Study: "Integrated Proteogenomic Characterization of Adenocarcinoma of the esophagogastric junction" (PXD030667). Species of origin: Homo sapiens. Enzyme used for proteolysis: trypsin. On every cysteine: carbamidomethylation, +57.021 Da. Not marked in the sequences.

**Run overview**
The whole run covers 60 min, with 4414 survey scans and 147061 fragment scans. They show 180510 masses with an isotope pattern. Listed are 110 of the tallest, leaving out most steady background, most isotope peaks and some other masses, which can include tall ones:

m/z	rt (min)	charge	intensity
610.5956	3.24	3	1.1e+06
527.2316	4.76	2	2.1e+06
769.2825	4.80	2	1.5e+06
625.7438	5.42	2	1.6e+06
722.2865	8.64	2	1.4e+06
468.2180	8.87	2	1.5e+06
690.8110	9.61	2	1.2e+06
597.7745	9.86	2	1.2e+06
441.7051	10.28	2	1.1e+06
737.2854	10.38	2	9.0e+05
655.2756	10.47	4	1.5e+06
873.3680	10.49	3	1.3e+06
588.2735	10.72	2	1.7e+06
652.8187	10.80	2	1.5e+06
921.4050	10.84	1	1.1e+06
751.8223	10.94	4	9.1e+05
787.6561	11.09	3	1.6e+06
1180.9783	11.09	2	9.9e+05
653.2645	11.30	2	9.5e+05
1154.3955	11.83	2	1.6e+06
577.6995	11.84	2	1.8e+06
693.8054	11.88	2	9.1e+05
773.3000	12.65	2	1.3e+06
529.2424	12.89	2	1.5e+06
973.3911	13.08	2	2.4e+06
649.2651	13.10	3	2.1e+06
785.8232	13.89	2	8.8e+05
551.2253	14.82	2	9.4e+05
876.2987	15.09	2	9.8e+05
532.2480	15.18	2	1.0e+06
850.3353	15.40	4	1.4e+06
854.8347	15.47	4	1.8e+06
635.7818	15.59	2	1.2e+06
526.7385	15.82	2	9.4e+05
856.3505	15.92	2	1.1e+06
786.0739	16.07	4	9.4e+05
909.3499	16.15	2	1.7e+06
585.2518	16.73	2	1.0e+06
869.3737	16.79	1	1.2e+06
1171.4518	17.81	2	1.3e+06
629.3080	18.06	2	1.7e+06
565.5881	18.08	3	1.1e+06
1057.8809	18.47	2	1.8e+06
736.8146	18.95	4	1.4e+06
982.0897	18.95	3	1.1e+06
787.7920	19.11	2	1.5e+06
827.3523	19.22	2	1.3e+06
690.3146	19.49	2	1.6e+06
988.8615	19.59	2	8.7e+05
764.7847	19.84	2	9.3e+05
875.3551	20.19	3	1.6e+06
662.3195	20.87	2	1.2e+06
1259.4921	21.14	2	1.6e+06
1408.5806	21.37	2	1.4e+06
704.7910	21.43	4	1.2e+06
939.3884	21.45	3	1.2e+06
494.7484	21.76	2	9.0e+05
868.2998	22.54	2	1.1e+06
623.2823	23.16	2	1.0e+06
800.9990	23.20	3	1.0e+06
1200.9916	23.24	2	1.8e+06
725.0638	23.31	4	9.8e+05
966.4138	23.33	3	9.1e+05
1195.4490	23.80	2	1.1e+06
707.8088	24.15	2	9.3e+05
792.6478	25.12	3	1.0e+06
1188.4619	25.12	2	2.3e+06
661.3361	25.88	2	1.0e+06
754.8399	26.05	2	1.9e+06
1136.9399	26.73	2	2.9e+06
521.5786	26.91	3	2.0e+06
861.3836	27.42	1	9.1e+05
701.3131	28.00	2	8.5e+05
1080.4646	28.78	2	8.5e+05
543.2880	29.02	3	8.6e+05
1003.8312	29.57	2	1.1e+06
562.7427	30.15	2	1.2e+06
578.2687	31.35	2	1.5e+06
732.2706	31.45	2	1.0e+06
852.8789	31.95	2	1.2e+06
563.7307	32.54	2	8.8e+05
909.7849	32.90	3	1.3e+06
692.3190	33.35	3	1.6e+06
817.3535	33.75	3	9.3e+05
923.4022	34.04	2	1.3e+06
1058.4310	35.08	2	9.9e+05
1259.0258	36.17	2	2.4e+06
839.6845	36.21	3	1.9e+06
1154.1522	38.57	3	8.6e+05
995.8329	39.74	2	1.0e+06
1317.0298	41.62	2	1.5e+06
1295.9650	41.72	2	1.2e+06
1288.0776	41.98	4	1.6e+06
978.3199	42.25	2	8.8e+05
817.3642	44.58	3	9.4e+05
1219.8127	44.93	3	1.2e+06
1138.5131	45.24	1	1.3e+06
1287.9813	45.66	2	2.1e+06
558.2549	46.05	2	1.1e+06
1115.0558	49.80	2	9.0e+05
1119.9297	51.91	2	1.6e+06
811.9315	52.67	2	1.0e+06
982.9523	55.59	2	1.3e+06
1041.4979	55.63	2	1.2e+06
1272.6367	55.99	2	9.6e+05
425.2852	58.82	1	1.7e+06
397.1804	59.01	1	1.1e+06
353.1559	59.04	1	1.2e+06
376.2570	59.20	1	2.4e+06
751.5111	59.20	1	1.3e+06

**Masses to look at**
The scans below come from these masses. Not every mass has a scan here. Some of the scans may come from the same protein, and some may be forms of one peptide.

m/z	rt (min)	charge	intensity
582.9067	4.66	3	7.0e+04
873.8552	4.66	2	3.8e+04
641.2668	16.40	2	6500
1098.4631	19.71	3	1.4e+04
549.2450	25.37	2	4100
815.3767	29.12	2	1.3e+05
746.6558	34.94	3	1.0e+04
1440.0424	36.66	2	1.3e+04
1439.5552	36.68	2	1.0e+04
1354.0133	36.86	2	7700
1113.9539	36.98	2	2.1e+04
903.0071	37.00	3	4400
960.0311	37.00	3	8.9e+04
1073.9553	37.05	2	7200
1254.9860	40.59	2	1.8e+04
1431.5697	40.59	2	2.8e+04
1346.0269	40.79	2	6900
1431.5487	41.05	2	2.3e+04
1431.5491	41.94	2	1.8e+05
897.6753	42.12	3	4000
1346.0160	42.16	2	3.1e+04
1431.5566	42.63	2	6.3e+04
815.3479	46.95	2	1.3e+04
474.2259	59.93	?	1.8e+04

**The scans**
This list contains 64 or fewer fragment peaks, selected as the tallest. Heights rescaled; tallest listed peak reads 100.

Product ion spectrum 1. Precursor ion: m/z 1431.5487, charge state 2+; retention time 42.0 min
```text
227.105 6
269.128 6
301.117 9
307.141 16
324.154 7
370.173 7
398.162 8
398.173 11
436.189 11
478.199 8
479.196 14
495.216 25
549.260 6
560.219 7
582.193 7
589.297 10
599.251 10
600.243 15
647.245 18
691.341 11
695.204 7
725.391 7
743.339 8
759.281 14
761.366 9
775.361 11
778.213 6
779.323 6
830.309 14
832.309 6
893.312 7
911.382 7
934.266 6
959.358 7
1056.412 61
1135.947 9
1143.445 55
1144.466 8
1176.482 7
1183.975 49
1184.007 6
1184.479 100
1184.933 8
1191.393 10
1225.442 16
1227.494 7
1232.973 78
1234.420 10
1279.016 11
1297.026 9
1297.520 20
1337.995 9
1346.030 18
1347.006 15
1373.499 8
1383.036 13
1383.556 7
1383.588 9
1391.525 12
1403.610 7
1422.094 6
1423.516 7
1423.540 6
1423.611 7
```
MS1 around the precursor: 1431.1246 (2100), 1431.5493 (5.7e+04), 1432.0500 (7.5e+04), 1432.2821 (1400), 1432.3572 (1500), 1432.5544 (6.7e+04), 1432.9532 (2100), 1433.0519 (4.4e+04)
Sequence: GNPEPPVSGEMDDNS(+79.97)LSPEACYECK
Posterior probability: 80%
Other possibilities: GNPEPPVS(+79.97)GEMDDNSLSPEACYECK (10%); GNPEPPVSGEMDDNSLS(+79.97)PEACYECK (5%)
Too few site-determining ions to place the modification firmly.
From: Fibrillin-1 (FBN1, P35555)
Interpreted peaks for the first candidate: 227.105 = internal PE; 269.128 = b3; 307.141 = y2; 324.154 = internal PEP; 370.173 = a4; 398.162 = b4; 436.189 = y3; 478.199 = b5-NH3; 495.216 = b5; 599.251 = y4; 691.341 = b7; 759.281 = y5; 830.309 = y6; 959.358 = y7; 1056.412 = y8; 1143.445 = y9; 1183.975 = y21-H3PO4^2; 1184.479 = y21-H3PO4^2+i; 1232.973 = y21^2; 1297.026 = y23-H3PO4^2; 1297.520 = y23-H3PO4^2+i; 1346.030 = y23^2; 1423.516 = y11

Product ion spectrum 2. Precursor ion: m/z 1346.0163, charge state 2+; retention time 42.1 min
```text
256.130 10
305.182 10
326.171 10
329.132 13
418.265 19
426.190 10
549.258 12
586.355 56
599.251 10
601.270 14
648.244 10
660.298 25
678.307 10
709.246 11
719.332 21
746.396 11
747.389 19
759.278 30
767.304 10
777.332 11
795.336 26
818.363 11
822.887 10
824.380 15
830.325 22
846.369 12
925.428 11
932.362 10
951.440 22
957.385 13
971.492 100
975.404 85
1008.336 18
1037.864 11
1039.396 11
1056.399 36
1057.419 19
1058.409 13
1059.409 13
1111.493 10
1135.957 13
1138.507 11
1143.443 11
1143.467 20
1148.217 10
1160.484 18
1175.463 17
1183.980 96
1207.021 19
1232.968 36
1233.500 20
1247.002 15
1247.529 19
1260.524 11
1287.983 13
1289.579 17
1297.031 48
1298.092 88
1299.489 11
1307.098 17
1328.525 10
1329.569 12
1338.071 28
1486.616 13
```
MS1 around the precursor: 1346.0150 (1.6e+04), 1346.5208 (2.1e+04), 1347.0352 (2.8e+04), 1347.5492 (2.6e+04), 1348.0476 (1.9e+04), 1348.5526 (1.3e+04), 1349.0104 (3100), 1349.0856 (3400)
Sequence: PEPPVSGEMDDNS(+79.97)LSPEACYECK
Posterior probability: 55%
Other possibilities: PEPPVS(+79.97)GEMDDNSLSPEACYECK (20%); PEPPVSGEMDDNSLS(+79.97)PEACYECK (15%)
Too few site-determining ions to place the modification firmly.
From: Fibrillin-1 (FBN1, P35555)
Interpreted peaks for the first candidate: 599.251 = y4; 759.278 = y5; 830.325 = y6; 1039.396 = y8-NH3; 1056.399 = y8; 1143.443 = y9; 1183.980 = y21-H3PO4^2; 1232.968 = y21^2; 1297.031 = parent-H3PO4^2

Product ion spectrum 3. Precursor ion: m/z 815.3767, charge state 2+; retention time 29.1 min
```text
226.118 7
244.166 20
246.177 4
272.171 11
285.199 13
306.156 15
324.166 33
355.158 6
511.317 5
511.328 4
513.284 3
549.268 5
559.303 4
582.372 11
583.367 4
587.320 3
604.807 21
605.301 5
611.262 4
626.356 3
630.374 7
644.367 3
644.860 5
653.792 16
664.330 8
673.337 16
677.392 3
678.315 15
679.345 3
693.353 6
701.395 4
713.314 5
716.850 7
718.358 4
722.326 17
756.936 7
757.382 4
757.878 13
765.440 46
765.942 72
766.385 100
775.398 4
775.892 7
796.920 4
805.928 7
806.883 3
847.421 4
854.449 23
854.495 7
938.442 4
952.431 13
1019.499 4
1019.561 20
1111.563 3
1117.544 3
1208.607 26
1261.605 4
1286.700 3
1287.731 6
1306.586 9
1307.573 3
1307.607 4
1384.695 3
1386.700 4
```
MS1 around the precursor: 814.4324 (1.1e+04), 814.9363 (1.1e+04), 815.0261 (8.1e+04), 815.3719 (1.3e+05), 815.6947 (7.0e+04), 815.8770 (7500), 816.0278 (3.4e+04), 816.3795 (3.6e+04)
Sequence: VSHPQEPMLTAS(+79.97)PR
Posterior probability: 90%
Other possibilities: VSHPQEPMLT(+79.97)ASPR (10%)
Too few site-determining ions to place the modification firmly.
From: Carboxyl-terminal PDZ ligand of neuronal nitric oxide synthase protein (NOS1AP, O75052)
Interpreted peaks for the first candidate: 226.118 = internal PQ; 272.171 = y2; 306.156 = b3-H2O; 324.166 = b3; 355.158 = internal PQE; 513.284 = y5-H3PO4; 549.268 = b5; 604.807 = y11-H3PO4^2; 611.262 = y5; 626.356 = y6-H3PO4; 653.792 = y11^2; 673.337 = y12-H3PO4^2; 678.315 = b6; 713.314 = y12-H2O^2; 716.850 = y13-H3PO4^2; 722.326 = y12^2; 766.385 = parent-H3PO4^2; 854.449 = y8-H3PO4; 952.431 = y8; 1019.499 = b9; 1111.563 = y10-H3PO4; 1208.607 = y11-H3PO4; 1306.586 = y11

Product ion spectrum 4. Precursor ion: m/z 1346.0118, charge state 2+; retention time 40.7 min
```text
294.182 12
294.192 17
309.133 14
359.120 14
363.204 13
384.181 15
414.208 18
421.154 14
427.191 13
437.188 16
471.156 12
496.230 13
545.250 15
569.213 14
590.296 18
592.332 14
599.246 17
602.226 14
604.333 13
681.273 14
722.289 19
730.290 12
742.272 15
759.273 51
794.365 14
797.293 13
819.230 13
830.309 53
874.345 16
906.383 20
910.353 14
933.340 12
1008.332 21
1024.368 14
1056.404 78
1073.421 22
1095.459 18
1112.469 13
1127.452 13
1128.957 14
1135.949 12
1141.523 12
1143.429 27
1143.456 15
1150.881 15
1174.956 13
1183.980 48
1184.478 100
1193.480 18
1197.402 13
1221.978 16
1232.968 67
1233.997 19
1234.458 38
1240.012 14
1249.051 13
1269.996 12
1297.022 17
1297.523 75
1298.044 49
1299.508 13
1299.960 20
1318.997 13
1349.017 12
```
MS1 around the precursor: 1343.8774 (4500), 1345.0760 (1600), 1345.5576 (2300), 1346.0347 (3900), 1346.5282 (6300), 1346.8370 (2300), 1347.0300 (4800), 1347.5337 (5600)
Sequence: PEPPVSGEMDDNS(+79.97)LSPEACYECK
Posterior probability: 40%
Other possibilities: PEPPVS(+79.97)GEMDDNSLSPEACYECK (25%); PEPPVSGEMDDNSLS(+79.97)PEACYECK (20%)
Too few site-determining ions to place the modification firmly.
From: Fibrillin-1 (FBN1, P35555)
Interpreted peaks for the first candidate: 294.182 = internal PPV; 599.246 = y4; 759.273 = y5; 830.309 = y6; 906.383 = b9-H2O; 1056.404 = y8; 1143.429 = y9; 1183.980 = y21-H3PO4^2; 1184.478 = y21-H3PO4^2+i; 1232.968 = y21^2; 1297.022 = parent-H3PO4^2

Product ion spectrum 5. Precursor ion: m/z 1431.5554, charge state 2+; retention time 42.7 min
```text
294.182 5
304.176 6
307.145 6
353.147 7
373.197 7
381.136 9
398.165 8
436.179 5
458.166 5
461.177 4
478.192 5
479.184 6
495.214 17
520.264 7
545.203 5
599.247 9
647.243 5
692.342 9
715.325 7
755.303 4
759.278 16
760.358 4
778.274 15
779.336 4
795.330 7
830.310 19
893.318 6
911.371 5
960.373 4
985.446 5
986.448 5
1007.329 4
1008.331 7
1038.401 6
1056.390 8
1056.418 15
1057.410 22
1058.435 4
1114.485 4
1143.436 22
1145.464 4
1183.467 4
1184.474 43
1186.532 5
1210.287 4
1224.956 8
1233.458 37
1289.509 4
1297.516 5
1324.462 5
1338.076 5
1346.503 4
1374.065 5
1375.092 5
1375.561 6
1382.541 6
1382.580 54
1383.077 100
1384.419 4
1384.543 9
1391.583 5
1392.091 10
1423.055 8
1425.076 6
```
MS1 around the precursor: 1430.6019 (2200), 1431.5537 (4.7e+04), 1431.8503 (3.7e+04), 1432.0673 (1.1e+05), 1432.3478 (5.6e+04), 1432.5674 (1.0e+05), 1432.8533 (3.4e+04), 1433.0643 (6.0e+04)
Sequence: GNPEPPVSGEMDDNS(+79.97)LSPEACYECK
Posterior probability: 75%
Other possibilities: GNPEPPVS(+79.97)GEMDDNSLSPEACYECK (5%); GNPEPPVSGEMDDNSLS(+79.97)PEACYECK (5%)
Too few site-determining ions to place the modification firmly.
From: Fibrillin-1 (FBN1, P35555)
Interpreted peaks for the first candidate: 294.182 = internal PPV; 307.145 = y2; 381.136 = b4-NH3; 398.165 = b4; 436.179 = y3; 458.166 = internal PEAC; 478.192 = b5-NH3; 495.214 = b5; 599.247 = y4; 759.278 = y5; 760.358 = b8-H2O; 830.310 = y6; 1038.401 = y8-H2O; 1056.418 = y8; 1143.436 = y9; 1297.516 = y22^2; 1382.580 = parent-H3PO4^2; 1383.077 = parent-H3PO4^2+i; 1423.055 = parent-NH3^2

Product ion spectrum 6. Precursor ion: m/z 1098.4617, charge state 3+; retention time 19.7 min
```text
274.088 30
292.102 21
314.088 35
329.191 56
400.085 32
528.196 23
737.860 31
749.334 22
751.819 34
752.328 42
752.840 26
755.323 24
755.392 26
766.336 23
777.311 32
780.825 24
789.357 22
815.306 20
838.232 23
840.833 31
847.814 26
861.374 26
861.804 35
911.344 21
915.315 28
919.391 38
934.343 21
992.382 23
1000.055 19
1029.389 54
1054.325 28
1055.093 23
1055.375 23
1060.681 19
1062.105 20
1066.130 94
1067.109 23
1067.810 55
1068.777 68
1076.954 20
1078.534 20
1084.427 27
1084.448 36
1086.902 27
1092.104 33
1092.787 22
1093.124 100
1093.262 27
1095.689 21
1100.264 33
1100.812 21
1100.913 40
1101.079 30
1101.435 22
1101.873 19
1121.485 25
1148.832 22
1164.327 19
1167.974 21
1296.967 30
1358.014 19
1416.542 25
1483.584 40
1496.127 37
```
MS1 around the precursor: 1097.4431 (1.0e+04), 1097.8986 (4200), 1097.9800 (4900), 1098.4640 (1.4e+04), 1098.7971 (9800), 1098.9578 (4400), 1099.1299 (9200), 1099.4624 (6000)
Sequence: LSLQHTQQNADGQEDGESERNS(+79.97)NSSGDPGR
Posterior probability: 25%
Other possibilities: LSLQHTQQNADGQEDGES(+79.97)ERNSNSSGDPGR (15%); LSLQHTQQNADGQEDGESERNSNSS(+79.97)GDPGR (10%); LSLQHTQQNADGQEDGESERNSNS(+79.97)SGDPGR (10%)
Too few site-determining ions to place the modification firmly.
From: Carboxyl-terminal PDZ ligand of neuronal nitric oxide synthase protein (NOS1AP, O75052), if the peptide is right
Interpreted peaks for the first candidate: 329.191 = y3; 1029.389 = y19^2; 1086.902 = y20^2; 1092.787 = parent-NH3^3; 1358.014 = y25^2

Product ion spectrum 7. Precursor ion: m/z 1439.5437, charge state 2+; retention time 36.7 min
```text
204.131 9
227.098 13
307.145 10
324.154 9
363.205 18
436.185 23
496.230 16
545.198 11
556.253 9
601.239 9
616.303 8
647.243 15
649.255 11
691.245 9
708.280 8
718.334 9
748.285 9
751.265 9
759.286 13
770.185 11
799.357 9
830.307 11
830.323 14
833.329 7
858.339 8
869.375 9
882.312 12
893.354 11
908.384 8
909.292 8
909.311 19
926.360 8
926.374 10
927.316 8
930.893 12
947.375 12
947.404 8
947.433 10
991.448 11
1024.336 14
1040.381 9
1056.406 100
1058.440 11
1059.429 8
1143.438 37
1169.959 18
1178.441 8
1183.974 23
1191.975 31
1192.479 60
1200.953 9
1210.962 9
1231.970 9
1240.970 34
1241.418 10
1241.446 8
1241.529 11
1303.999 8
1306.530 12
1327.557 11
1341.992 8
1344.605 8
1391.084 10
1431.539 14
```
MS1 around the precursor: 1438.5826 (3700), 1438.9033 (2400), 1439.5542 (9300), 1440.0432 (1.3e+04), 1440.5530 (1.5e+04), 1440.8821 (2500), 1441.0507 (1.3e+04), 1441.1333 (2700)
Sequence: GNPEPPVS(+79.97)GEM(+15.99)DDNSLSPEACYECK
Posterior probability: 50%
Other possibilities: GNPEPPVSGEM(+15.99)DDNS(+79.97)LSPEACYECK (30%); GNPEPPVSGEM(+15.99)DDNSLS(+79.97)PEACYECK (5%)
Too few site-determining ions to place the modification firmly.
From: Fibrillin-1 (FBN1, P35555)
Interpreted peaks for the first candidate: 307.145 = y2; 324.154 = internal PEP; 436.185 = y3; 647.243 = internal PPVS(+79.97)GE; 759.286 = y5; 830.323 = y6; 858.339 = b8; 1056.406 = y8; 1143.438 = y9; 1191.975 = y21-H3PO4^2; 1192.479 = y21-H3PO4^2+i; 1231.970 = y21-H2O^2; 1240.970 = y21^2

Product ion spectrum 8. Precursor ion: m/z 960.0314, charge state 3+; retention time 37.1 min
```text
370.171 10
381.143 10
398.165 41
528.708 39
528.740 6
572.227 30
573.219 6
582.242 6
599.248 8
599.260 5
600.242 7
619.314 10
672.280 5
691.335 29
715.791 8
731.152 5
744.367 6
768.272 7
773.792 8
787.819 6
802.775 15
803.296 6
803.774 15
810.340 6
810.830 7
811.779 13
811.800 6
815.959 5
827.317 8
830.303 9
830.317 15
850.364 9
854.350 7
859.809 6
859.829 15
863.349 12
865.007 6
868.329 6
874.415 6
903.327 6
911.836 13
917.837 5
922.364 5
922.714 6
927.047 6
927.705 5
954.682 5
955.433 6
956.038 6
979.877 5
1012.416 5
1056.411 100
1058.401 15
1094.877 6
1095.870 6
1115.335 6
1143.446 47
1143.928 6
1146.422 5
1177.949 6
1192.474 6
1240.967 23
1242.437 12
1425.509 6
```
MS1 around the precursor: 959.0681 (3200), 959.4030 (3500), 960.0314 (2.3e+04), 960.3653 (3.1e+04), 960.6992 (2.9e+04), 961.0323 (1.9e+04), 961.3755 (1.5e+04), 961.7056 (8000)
Sequence: GNPEPPVS(+79.97)GEM(+15.99)DDNSLSPEACYECK
Posterior probability: 80%
Other possibilities: GNPEPPVSGEM(+15.99)DDNS(+79.97)LSPEACYECK (10%)
Too few site-determining ions to place the modification firmly.
From: Fibrillin-1 (FBN1, P35555)
Interpreted peaks for the first candidate: 370.171 = a4; 381.143 = b4-NH3; 398.165 = b4; 528.708 = y8^2; 572.227 = y9^2; 599.248 = y4; 672.280 = y11^2; 691.335 = b7; 830.317 = y6; 917.837 = y15^2; 1056.411 = y8; 1143.446 = y9; 1143.928 = y19^2; 1240.967 = y21^2

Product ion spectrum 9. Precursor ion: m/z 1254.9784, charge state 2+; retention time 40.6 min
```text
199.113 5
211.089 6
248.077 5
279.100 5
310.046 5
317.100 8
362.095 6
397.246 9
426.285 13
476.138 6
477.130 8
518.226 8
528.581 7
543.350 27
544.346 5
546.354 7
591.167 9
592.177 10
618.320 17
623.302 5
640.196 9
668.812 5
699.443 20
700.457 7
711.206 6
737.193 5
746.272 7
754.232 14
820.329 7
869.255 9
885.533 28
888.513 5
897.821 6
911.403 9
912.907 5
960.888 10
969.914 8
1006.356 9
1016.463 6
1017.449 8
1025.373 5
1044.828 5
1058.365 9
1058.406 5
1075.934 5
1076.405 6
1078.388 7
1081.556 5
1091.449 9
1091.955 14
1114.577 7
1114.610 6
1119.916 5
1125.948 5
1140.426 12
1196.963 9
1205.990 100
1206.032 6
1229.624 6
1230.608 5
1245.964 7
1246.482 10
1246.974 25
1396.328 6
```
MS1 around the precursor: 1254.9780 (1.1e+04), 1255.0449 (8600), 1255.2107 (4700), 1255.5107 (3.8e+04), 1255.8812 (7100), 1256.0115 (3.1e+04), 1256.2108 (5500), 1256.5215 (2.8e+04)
Sequence: NDMDDYDS(+79.97)EDDNDWRPTVVK
Posterior probability: 99%
From: PHD finger protein 14 (PHF14, O94880)
Interpreted peaks: 476.138 = b4; 543.350 = y5; 591.167 = b5; 699.443 = y6; 737.193 = b6-NH3; 754.232 = b6; 869.255 = b7; 885.533 = y7; 1091.449 = y18-H3PO4^2; 1091.955 = y18-H3PO4^2+i; 1114.610 = y9; 1140.426 = y18^2; 1205.990 = parent-H3PO4^2; 1229.624 = y10; 1245.964 = parent-H2O^2; 1246.482 = parent-NH3^2; 1246.974 = parent-NH3^2+i

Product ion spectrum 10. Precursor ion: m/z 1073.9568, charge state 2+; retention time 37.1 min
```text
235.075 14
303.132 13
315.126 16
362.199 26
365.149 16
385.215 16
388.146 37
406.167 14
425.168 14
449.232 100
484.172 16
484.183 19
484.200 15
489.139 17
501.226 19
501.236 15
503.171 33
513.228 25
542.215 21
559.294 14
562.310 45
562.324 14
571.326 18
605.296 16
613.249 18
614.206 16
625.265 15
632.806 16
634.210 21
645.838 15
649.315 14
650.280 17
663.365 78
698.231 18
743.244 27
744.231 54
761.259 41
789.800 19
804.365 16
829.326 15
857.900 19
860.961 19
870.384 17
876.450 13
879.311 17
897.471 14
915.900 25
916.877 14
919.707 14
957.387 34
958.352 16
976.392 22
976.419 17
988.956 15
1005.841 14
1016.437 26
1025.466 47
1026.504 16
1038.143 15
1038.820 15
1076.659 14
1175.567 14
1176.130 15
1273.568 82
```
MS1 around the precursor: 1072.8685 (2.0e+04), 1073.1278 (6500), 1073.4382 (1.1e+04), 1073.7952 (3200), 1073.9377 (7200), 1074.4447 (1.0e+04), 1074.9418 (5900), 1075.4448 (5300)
Sequence: NSADDEELTNDS(+79.97)LTLSQSK
Posterior probability: 70%
Other possibilities: NSADDEELT(+79.97)NDSLTLSQSK (20%)
Too few site-determining ions to place the modification firmly.
From: PHD finger protein 14 (PHF14, O94880)
Interpreted peaks for the first candidate: 362.199 = y3; 388.146 = b4; 449.232 = y4; 503.171 = b5; 562.324 = y5; 614.206 = b6-H2O; 663.365 = y6; 743.244 = b7-H2O; 744.231 = b7-NH3; 761.259 = b7; 957.387 = b9-H2O; 958.352 = b9-NH3; 1175.567 = y11-H3PO4; 1273.568 = y11

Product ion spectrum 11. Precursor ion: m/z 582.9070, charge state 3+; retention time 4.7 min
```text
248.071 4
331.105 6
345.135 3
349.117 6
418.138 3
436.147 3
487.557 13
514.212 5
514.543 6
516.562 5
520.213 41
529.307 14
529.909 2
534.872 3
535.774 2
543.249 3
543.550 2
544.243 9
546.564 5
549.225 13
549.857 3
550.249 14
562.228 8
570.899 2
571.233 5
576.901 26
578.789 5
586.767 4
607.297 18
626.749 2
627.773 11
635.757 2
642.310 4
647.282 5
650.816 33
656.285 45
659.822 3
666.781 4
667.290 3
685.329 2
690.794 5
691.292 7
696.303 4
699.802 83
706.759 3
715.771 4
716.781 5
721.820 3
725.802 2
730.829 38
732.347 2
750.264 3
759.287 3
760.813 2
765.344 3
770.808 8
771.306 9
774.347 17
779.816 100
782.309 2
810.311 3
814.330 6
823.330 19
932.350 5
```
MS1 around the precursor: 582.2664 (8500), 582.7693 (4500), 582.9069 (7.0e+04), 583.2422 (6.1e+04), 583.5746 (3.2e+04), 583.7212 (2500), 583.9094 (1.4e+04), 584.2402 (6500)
Sequence: TSCSGSGERES(+79.97)PERK
Posterior probability: 95%
From: tRNA endonuclease ANKZF1 (ANKZF1, Q9H8Y5)
Interpreted peaks: 248.071 = internal SC; 331.105 = b3-H2O; 349.117 = b3; 418.138 = b4-H2O; 436.147 = b4; 520.213 = y13^3; 529.307 = y4; 549.225 = y14^3; 550.249 = parent-H3PO4^3; 576.901 = parent-H2O^3; 578.789 = y10-H3PO4^2; 607.297 = y11-H3PO4^2; 627.773 = y10^2; 647.282 = y11-H2O^2; 650.816 = y12-H3PO4^2; 656.285 = y11^2; 690.794 = y12-H2O^2; 691.292 = y12-NH3^2; 696.303 = y5; 699.802 = y12^2; 730.829 = y13-H3PO4^2; 770.808 = y13-H2O^2; 771.306 = y13-NH3^2; 774.347 = y14-H3PO4^2; 779.816 = y13^2; 814.330 = y14-H2O^2; 823.330 = y14^2

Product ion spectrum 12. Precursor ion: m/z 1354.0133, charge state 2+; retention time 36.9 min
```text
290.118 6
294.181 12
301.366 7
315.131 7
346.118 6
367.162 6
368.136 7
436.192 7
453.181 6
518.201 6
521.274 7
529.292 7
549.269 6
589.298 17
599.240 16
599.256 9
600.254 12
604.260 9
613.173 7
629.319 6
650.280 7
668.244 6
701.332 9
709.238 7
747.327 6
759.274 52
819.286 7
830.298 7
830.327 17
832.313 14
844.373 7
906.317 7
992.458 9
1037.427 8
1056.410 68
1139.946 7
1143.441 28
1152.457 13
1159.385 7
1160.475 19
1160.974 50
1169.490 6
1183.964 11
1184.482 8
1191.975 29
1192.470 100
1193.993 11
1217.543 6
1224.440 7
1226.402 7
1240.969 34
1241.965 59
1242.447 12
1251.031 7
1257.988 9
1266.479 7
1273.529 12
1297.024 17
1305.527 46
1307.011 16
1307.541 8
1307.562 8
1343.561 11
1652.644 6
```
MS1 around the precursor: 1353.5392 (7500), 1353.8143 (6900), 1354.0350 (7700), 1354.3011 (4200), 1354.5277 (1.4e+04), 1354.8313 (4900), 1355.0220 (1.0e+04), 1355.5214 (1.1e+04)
Sequence: PEPPVS(+79.97)GEM(+15.99)DDNSLSPEACYECK
Posterior probability: 95%
From: Fibrillin-1 (FBN1, P35555)
Interpreted peaks: 290.118 = y2-NH3; 294.181 = internal PPV; 436.192 = y3; 518.201 = internal PPVS(+79.97)G; 589.298 = b6-H3PO4; 599.256 = y4; 613.173 = internal CYEC; 759.274 = y5; 830.327 = y6; 1037.427 = b10-H3PO4; 1056.410 = y8; 1143.441 = y9; 1152.457 = b11-H3PO4; 1191.975 = y21-H3PO4^2; 1240.969 = y21^2; 1266.479 = b12-H3PO4; 1343.561 = y11

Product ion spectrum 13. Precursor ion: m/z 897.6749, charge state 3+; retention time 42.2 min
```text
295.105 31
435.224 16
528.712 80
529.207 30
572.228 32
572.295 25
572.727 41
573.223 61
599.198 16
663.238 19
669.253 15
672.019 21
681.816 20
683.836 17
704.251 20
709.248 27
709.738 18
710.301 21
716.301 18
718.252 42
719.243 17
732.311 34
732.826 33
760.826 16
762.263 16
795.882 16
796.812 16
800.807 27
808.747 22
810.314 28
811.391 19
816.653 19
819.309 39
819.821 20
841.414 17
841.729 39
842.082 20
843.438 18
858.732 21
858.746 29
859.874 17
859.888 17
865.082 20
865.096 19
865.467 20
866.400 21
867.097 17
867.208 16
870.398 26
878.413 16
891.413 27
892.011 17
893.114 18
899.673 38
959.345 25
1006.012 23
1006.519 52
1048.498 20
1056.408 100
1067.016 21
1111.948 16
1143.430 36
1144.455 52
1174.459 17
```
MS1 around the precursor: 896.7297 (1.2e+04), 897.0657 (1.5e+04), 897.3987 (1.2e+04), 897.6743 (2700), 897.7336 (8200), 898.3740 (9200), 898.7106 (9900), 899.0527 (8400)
Sequence: PEPPVS(+79.97)GEMDDNSLSPEACYECK
Posterior probability: 55%
Other possibilities: PEPPVSGEMDDNS(+79.97)LSPEACYECK (5%)
Too few site-determining ions to place the modification firmly.
From: Fibrillin-1 (FBN1, P35555), if the peptide is right
Interpreted peaks for the first candidate: 528.712 = y8^2; 572.228 = y9^2; 572.727 = y9^2+i; 669.253 = b6-H2O; 892.011 = parent-NH3^3; 959.345 = y7; 1056.408 = y8; 1143.430 = y9

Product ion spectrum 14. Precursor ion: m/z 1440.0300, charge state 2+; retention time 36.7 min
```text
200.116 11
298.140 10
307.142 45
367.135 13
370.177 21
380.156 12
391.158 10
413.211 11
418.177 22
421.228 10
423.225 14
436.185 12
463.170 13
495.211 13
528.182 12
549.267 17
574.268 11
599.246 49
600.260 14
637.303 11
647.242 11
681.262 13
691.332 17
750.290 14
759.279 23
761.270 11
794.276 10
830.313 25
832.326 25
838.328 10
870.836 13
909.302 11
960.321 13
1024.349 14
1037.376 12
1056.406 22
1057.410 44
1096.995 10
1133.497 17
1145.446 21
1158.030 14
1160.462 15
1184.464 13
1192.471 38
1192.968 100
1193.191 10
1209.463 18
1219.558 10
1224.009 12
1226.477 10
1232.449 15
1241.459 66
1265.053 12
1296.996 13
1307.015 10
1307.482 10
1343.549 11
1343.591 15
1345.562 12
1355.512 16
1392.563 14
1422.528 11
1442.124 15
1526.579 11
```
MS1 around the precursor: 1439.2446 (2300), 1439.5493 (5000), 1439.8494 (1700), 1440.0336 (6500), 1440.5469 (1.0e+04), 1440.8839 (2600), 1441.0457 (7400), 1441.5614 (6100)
Compared with scan 12, this peptide measures about 172.03 Da heavier. The peaks in common include scan 12's y3, y4, y5, y6 and y8.
Sequence: GNPEPPVSGEM(+15.99)DDN(+0.98)S(+79.97)LSPEACYECK
Posterior probability: 75%
Other possibilities: GNPEPPVSGEM(+15.99)DDNSLS(+79.97)PEACYECK at M+1 (15%)
From: Fibrillin-1 (FBN1, P35555)
Interpreted peaks for the first candidate: 298.140 = internal PEA; 307.142 = y2; 380.156 = b4-H2O; 418.177 = y3-H2O; 436.185 = y3; 495.211 = b5; 574.268 = b6-H2O; 599.246 = y4; 691.332 = b7; 759.279 = y5; 761.270 = y12-NH3^2; 830.313 = y6; 1056.406 = y8; 1192.471 = y21-H3PO4^2; 1192.968 = y21-H3PO4^2+i; 1209.463 = b12-NH3; 1226.477 = b12; 1232.449 = y21-H2O^2; 1241.459 = y21^2; 1296.996 = y22-H2O^2

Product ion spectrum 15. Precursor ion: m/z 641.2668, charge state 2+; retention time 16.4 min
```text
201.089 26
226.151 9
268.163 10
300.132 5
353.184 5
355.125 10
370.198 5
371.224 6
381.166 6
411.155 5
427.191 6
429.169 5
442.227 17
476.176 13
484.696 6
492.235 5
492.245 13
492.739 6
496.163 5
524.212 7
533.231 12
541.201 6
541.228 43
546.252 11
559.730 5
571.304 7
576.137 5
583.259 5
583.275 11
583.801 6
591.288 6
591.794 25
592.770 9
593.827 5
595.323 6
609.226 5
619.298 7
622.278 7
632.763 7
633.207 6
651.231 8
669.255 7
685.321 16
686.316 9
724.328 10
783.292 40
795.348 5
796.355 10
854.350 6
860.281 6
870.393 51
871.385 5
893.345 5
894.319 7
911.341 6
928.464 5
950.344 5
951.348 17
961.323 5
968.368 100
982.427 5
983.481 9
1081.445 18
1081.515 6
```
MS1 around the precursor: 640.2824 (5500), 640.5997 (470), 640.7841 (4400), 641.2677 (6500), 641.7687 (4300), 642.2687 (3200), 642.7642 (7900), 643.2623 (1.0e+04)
Sequence: EALGQNEES(+79.97)PK
Posterior probability: 99%
From: tRNA endonuclease ANKZF1 (ANKZF1, Q9H8Y5)
Interpreted peaks: 201.089 = b2; 300.132 = internal GQN; 353.184 = b4-H2O; 429.169 = internal GQNE; 442.227 = y4-H3PO4; 476.176 = y8-NH3^2; 484.696 = y8^2; 492.245 = y9-H3PO4^2; 541.228 = y9^2; 632.763 = parent-NH3^2; 651.231 = y5-H2O; 669.255 = y5; 685.321 = y6-H3PO4; 724.328 = b7-H2O; 783.292 = y6; 854.350 = b8-NH3; 870.393 = y8-H3PO4; 871.385 = b8; 893.345 = y7-H2O; 894.319 = y7-NH3; 911.341 = y7; 950.344 = y8-H2O; 951.348 = y8-NH3; 968.368 = y8; 983.481 = y9-H3PO4; 1081.445 = y9

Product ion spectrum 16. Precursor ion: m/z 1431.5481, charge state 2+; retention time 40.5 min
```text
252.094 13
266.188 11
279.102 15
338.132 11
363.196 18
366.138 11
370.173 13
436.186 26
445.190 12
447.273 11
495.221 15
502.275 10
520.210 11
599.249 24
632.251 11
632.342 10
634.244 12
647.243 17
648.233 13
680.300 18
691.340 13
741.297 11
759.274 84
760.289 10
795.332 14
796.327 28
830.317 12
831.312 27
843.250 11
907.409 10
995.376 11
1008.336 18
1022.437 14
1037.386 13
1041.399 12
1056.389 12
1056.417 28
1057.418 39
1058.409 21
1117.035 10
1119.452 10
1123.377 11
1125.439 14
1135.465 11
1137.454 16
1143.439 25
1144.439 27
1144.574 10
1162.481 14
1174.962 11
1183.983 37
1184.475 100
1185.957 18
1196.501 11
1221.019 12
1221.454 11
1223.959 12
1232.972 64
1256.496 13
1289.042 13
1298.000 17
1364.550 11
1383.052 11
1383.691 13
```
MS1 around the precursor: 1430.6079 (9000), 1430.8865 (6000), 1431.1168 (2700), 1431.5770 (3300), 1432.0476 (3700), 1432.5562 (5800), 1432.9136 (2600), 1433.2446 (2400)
Sequence: GNPEPPVSGEMDDNSLS(+79.97)PEACYECK
Posterior probability: 50%
Other possibilities: GNPEPPVSGEMDDNS(+79.97)LSPEACYECK (35%); GNPEPPVS(+79.97)GEMDDNSLSPEACYECK (5%)
Too few site-determining ions to place the modification firmly.
From: Fibrillin-1 (FBN1, P35555)
Interpreted peaks for the first candidate: 436.186 = y3; 495.221 = b5; 599.249 = y4; 691.340 = b7; 759.274 = y5; 760.289 = y12-H2O^2; 830.317 = y6; 1037.386 = y18-H3PO4^2; 1056.417 = y8; 1125.439 = y9-H3PO4; 1135.465 = y20-H3PO4^2; 1183.983 = y21-H3PO4^2; 1184.475 = y21-H3PO4^2+i; 1223.959 = y21-H2O^2; 1232.972 = y21^2

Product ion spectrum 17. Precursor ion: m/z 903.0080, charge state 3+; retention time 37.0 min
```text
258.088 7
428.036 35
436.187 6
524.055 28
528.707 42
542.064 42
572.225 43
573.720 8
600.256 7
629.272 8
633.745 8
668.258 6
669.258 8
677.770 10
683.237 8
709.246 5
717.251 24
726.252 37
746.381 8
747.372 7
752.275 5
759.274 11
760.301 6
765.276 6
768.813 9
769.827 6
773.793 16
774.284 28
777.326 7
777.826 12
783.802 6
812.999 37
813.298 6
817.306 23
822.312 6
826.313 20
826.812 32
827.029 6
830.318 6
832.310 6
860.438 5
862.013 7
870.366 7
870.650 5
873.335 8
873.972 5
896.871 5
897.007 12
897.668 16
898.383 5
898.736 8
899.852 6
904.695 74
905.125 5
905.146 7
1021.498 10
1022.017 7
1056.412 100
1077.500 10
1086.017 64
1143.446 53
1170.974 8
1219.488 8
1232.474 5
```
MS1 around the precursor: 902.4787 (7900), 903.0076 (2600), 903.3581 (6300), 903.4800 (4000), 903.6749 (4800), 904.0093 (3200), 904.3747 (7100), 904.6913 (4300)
Same neutral mass as scan 12, in a different charge state and at about the same time. Shared peaks include that scan's y3, y5, y6, y8 and y9.
Sequence: PEPPVS(+79.97)GEM(+15.99)DDNSLSPEACYECK
Posterior probability: 90%
From: Fibrillin-1 (FBN1, P35555)
Interpreted peaks: 436.187 = y3; 528.707 = y8^2; 572.225 = y9^2; 669.258 = b6-H2O; 759.274 = y5; 777.826 = y13-H2O^2; 813.298 = y6-NH3; 830.318 = y6; 870.366 = parent-H3PO4^3; 873.335 = b8; 897.007 = parent-H2O^3; 1056.412 = y8; 1143.446 = y9; 1232.474 = y21-NH3^2

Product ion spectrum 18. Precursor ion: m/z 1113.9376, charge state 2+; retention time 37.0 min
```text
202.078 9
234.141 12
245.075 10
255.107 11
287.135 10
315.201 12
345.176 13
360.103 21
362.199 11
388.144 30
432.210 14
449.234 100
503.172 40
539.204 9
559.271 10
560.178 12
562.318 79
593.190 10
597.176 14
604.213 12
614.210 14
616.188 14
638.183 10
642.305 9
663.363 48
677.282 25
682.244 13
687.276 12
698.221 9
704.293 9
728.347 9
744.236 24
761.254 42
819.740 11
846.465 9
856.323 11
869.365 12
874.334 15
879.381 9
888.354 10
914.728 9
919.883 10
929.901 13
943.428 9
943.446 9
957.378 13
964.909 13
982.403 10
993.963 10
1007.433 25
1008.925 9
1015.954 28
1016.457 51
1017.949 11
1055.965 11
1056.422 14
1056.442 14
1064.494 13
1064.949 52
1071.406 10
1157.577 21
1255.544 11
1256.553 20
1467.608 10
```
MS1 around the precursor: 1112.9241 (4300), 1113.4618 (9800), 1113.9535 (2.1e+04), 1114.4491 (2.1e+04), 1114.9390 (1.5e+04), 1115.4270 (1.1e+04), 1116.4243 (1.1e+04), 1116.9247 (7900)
Sequence: NSADDEELT(+79.97)NDS(+79.97)LTLSQSK
Posterior probability: 99%
From: PHD finger protein 14 (PHF14, O94880)
Interpreted peaks: 202.078 = b2; 234.141 = y2; 245.075 = internal DE; 255.107 = b3-H2O; 345.176 = y3-NH3; 360.103 = internal DDE; 362.199 = y3; 388.144 = b4; 432.210 = y4-NH3; 449.234 = y4; 503.172 = b5; 562.318 = y5; 614.210 = b6-H2O; 663.363 = y6; 744.236 = b7-NH3; 761.254 = b7; 856.323 = b8-H2O; 874.334 = b8; 943.446 = y8; 957.378 = b9-H3PO4; 1064.949 = parent-H3PO4^2; 1071.406 = b10-H3PO4; 1255.544 = y11-H3PO4

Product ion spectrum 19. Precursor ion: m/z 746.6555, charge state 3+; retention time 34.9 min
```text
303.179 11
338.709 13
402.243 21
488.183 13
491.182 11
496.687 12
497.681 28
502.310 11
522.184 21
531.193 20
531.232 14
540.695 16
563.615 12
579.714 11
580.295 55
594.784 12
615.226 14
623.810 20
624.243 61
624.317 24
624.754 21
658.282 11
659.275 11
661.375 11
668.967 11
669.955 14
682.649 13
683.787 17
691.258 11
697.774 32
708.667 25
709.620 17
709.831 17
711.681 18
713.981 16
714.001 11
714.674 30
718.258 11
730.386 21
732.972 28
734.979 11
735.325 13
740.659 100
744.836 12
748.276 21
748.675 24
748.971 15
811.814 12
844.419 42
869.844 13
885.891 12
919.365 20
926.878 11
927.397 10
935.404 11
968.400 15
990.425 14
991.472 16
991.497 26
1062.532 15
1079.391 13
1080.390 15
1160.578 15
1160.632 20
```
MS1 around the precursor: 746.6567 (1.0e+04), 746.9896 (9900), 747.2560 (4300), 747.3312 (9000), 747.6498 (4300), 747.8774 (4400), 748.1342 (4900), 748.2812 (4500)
Sequence: ETRHS(+79.97)WDSPAFNNDVVQR
Posterior probability: 55%
Other possibilities: ET(+79.97)RHSWDSPAFNNDVVQR (40%)
Too few site-determining ions to place the modification firmly.
From: IQ motif and SEC7 domain-containing protein 2 (IQSEC2, Q5JU85)
Interpreted peaks for the first candidate: 303.179 = y2; 402.243 = y3; 496.687 = b7^2; 531.193 = b8-H2O^2; 579.714 = b9-H2O^2; 580.295 = y10^2; 623.810 = y11^2; 624.243 = b10^2; 624.317 = y11^2+i; 659.275 = internal PAFNND; 691.258 = b5; 697.774 = b11^2; 714.001 = parent-H3PO4^3; 730.386 = y6; 740.659 = parent-H2O^3; 811.814 = b13^2; 844.419 = y7; 968.400 = b16^2; 991.497 = y8; 1062.532 = y9; 1079.391 = b8; 1080.390 = b8+i

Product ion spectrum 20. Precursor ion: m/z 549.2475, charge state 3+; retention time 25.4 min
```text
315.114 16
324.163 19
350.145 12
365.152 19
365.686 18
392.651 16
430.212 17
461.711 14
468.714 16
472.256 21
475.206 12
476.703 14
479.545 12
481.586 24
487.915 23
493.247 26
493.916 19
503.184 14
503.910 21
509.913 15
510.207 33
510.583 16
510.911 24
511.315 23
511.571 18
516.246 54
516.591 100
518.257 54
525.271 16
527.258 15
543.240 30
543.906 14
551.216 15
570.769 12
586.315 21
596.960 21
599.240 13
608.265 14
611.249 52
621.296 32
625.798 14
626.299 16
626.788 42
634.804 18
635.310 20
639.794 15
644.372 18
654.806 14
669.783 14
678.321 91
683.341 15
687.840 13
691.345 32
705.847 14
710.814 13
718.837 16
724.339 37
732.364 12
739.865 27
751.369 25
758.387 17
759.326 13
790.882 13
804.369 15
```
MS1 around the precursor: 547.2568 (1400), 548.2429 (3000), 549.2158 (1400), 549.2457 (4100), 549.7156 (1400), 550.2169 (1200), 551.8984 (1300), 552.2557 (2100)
Against scan 3, the neutral mass is about 15.98 Da heavier. Shared peaks include that scan's b3, b6 and y5.
Sequence: VSHPQEPM(+15.99)LTAS(+79.97)PR
Posterior probability: 90%
From: Carboxyl-terminal PDZ ligand of neuronal nitric oxide synthase protein (NOS1AP, O75052)
Interpreted peaks: 324.163 = b3; 461.711 = b8^2; 510.207 = y4; 516.591 = parent-H3PO4^3; 518.257 = b9^2; 543.240 = parent-H2O^3; 611.249 = y5; 678.321 = b6; 724.339 = y6

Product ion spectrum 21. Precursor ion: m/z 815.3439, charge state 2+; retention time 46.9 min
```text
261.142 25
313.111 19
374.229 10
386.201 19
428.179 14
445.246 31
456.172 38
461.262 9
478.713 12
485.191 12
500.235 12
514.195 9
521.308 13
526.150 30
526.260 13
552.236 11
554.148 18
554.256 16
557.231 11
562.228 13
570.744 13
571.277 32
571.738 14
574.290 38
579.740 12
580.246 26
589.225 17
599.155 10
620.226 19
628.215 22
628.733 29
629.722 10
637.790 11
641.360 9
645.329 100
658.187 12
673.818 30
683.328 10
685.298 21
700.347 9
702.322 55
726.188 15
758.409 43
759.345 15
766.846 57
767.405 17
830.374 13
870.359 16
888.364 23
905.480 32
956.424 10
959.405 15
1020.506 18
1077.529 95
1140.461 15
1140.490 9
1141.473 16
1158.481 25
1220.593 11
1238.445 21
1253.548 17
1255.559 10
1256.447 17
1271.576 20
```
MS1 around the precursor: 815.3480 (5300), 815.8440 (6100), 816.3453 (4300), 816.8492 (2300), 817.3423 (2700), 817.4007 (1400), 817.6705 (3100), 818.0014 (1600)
Sequence: LSGQNAMGS(+79.97)QDSLLE
Posterior probability: 99%
From: Carboxyl-terminal PDZ ligand of neuronal nitric oxide synthase protein (NOS1AP, O75052)
Interpreted peaks: 261.142 = y2; 374.229 = y3; 386.201 = b4; 461.262 = y4; 500.235 = b5; 554.256 = b6-NH3; 571.277 = b6; 685.298 = b7-NH3; 702.322 = b7; 759.345 = b8; 830.374 = y8-H3PO4; 956.424 = b10-H3PO4; 1158.481 = b12-H3PO4; 1238.445 = b12-H2O; 1256.447 = b12; 1271.576 = b13-H3PO4

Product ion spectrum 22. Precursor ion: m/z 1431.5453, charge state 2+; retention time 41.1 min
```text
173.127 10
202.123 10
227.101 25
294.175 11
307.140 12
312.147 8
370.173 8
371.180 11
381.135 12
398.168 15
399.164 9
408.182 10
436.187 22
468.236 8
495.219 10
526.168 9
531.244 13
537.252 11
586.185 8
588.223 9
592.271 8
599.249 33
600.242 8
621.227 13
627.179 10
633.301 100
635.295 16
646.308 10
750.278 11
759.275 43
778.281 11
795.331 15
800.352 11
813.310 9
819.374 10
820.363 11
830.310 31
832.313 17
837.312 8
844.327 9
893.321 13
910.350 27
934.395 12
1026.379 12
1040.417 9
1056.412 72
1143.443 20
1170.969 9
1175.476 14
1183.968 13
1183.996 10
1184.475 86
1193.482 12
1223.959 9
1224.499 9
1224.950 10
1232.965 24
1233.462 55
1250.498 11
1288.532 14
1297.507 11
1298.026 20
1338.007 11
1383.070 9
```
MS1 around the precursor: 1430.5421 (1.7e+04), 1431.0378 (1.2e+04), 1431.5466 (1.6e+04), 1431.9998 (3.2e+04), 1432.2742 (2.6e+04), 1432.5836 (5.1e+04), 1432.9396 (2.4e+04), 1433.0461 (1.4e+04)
Compared with scan 12, the neutral mass is about 155.06 Da heavier. The peaks in common include scan 12's y3, y4, y5, y6, y8 and y9.
Sequence: GNPEPPVSGEMDDNS(+79.97)LSPEACYECK
Posterior probability: 65%
Other possibilities: GNPEPPVS(+79.97)GEMDDNSLSPEACYECK (20%); GNPEPPVSGEMDDNSLS(+79.97)PEACYECK (5%)
Too few site-determining ions to place the modification firmly.
From: Fibrillin-1 (FBN1, P35555)
Interpreted peaks for the first candidate: 307.140 = y2; 370.173 = a4; 381.135 = b4-NH3; 398.168 = b4; 436.187 = y3; 495.219 = b5; 592.271 = b6; 599.249 = y4; 750.278 = internal PEACYE; 759.275 = y5; 830.310 = y6; 1056.412 = y8; 1143.443 = y9; 1183.996 = y21-H3PO4^2; 1193.482 = b12-NH3; 1223.959 = y21-H2O^2; 1232.965 = y21^2; 1233.462 = y21^2+i; 1297.507 = y22^2

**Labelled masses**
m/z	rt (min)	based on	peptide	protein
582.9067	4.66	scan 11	TSCSGSGERES(+79.97)PERK	ANKZF1
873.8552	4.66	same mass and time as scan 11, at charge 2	TSCSGSGERES(+79.97)PERK	ANKZF1
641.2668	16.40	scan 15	EALGQNEES(+79.97)PK	ANKZF1
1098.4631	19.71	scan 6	LSLQHTQQNADGQEDGESERNS(+79.97)NSSGDPGR (only a guess)	NOS1AP, if the peptide is right
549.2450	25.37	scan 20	VSHPQEPM(+15.99)LTAS(+79.97)PR	NOS1AP
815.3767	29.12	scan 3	VSHPQEPMLTAS(+79.97)PR (site uncertain)	NOS1AP
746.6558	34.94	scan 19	ETRHS(+79.97)WDSPAFNNDVVQR (site uncertain)	IQSEC2
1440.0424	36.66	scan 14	GNPEPPVSGEM(+15.99)DDN(+0.98)S(+79.97)LSPEACYECK (modification uncertain)	FBN1
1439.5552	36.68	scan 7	GNPEPPVS(+79.97)GEM(+15.99)DDNSLSPEACYECK (site uncertain)	FBN1
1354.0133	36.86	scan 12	PEPPVS(+79.97)GEM(+15.99)DDNSLSPEACYECK	FBN1
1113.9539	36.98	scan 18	NSADDEELT(+79.97)NDS(+79.97)LTLSQSK	PHF14
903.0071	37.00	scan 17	PEPPVS(+79.97)GEM(+15.99)DDNSLSPEACYECK	FBN1
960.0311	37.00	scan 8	GNPEPPVS(+79.97)GEM(+15.99)DDNSLSPEACYECK (site uncertain)	FBN1
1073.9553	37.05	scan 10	NSADDEELTNDS(+79.97)LTLSQSK (site uncertain)	PHF14
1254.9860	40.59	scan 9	NDMDDYDS(+79.97)EDDNDWRPTVVK	PHF14
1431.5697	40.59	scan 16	GNPEPPVSGEMDDNSLS(+79.97)PEACYECK (site uncertain)	FBN1
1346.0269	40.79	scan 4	PEPPVSGEMDDNS(+79.97)LSPEACYECK (site uncertain)	FBN1
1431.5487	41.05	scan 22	GNPEPPVSGEMDDNS(+79.97)LSPEACYECK (site uncertain)	FBN1
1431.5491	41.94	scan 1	GNPEPPVSGEMDDNS(+79.97)LSPEACYECK (site uncertain)	FBN1
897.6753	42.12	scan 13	PEPPVS(+79.97)GEMDDNSLSPEACYECK (uncertain)	FBN1, if the peptide is right
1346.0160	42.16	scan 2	PEPPVSGEMDDNS(+79.97)LSPEACYECK (site uncertain)	FBN1
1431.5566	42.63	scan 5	GNPEPPVSGEMDDNS(+79.97)LSPEACYECK (site uncertain)	FBN1
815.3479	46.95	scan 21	LSGQNAMGS(+79.97)QDSLLE	NOS1AP
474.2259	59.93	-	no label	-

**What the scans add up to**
- Scans 1, 2, 4, 5, 7, 8, 12, 14, 16, 17 and 22: 2 peptides of Fibrillin-1 (FBN1, P35555). These scans cover residues 2695-2719 of its 2871 residues. Scan 13 may belong here too.
- Scans 3, 20 and 21: 2 peptides of Carboxyl-terminal PDZ ligand of neuronal nitric oxide synthase protein (NOS1AP, O75052). These scans cover residues 255-268 and 363-377 of its 506 residues. Scan 6 may belong here too.
- Scans 9, 10 and 18: 2 peptides of PHD finger protein 14 (PHF14, O94880). These scans cover residues 201-220 and 279-297 of its 948 residues.
- Scans 11 and 15: 2 peptides of tRNA endonuclease ANKZF1 (ANKZF1, Q9H8Y5). These scans cover residues 46-60 and 390-400 of its 726 residues.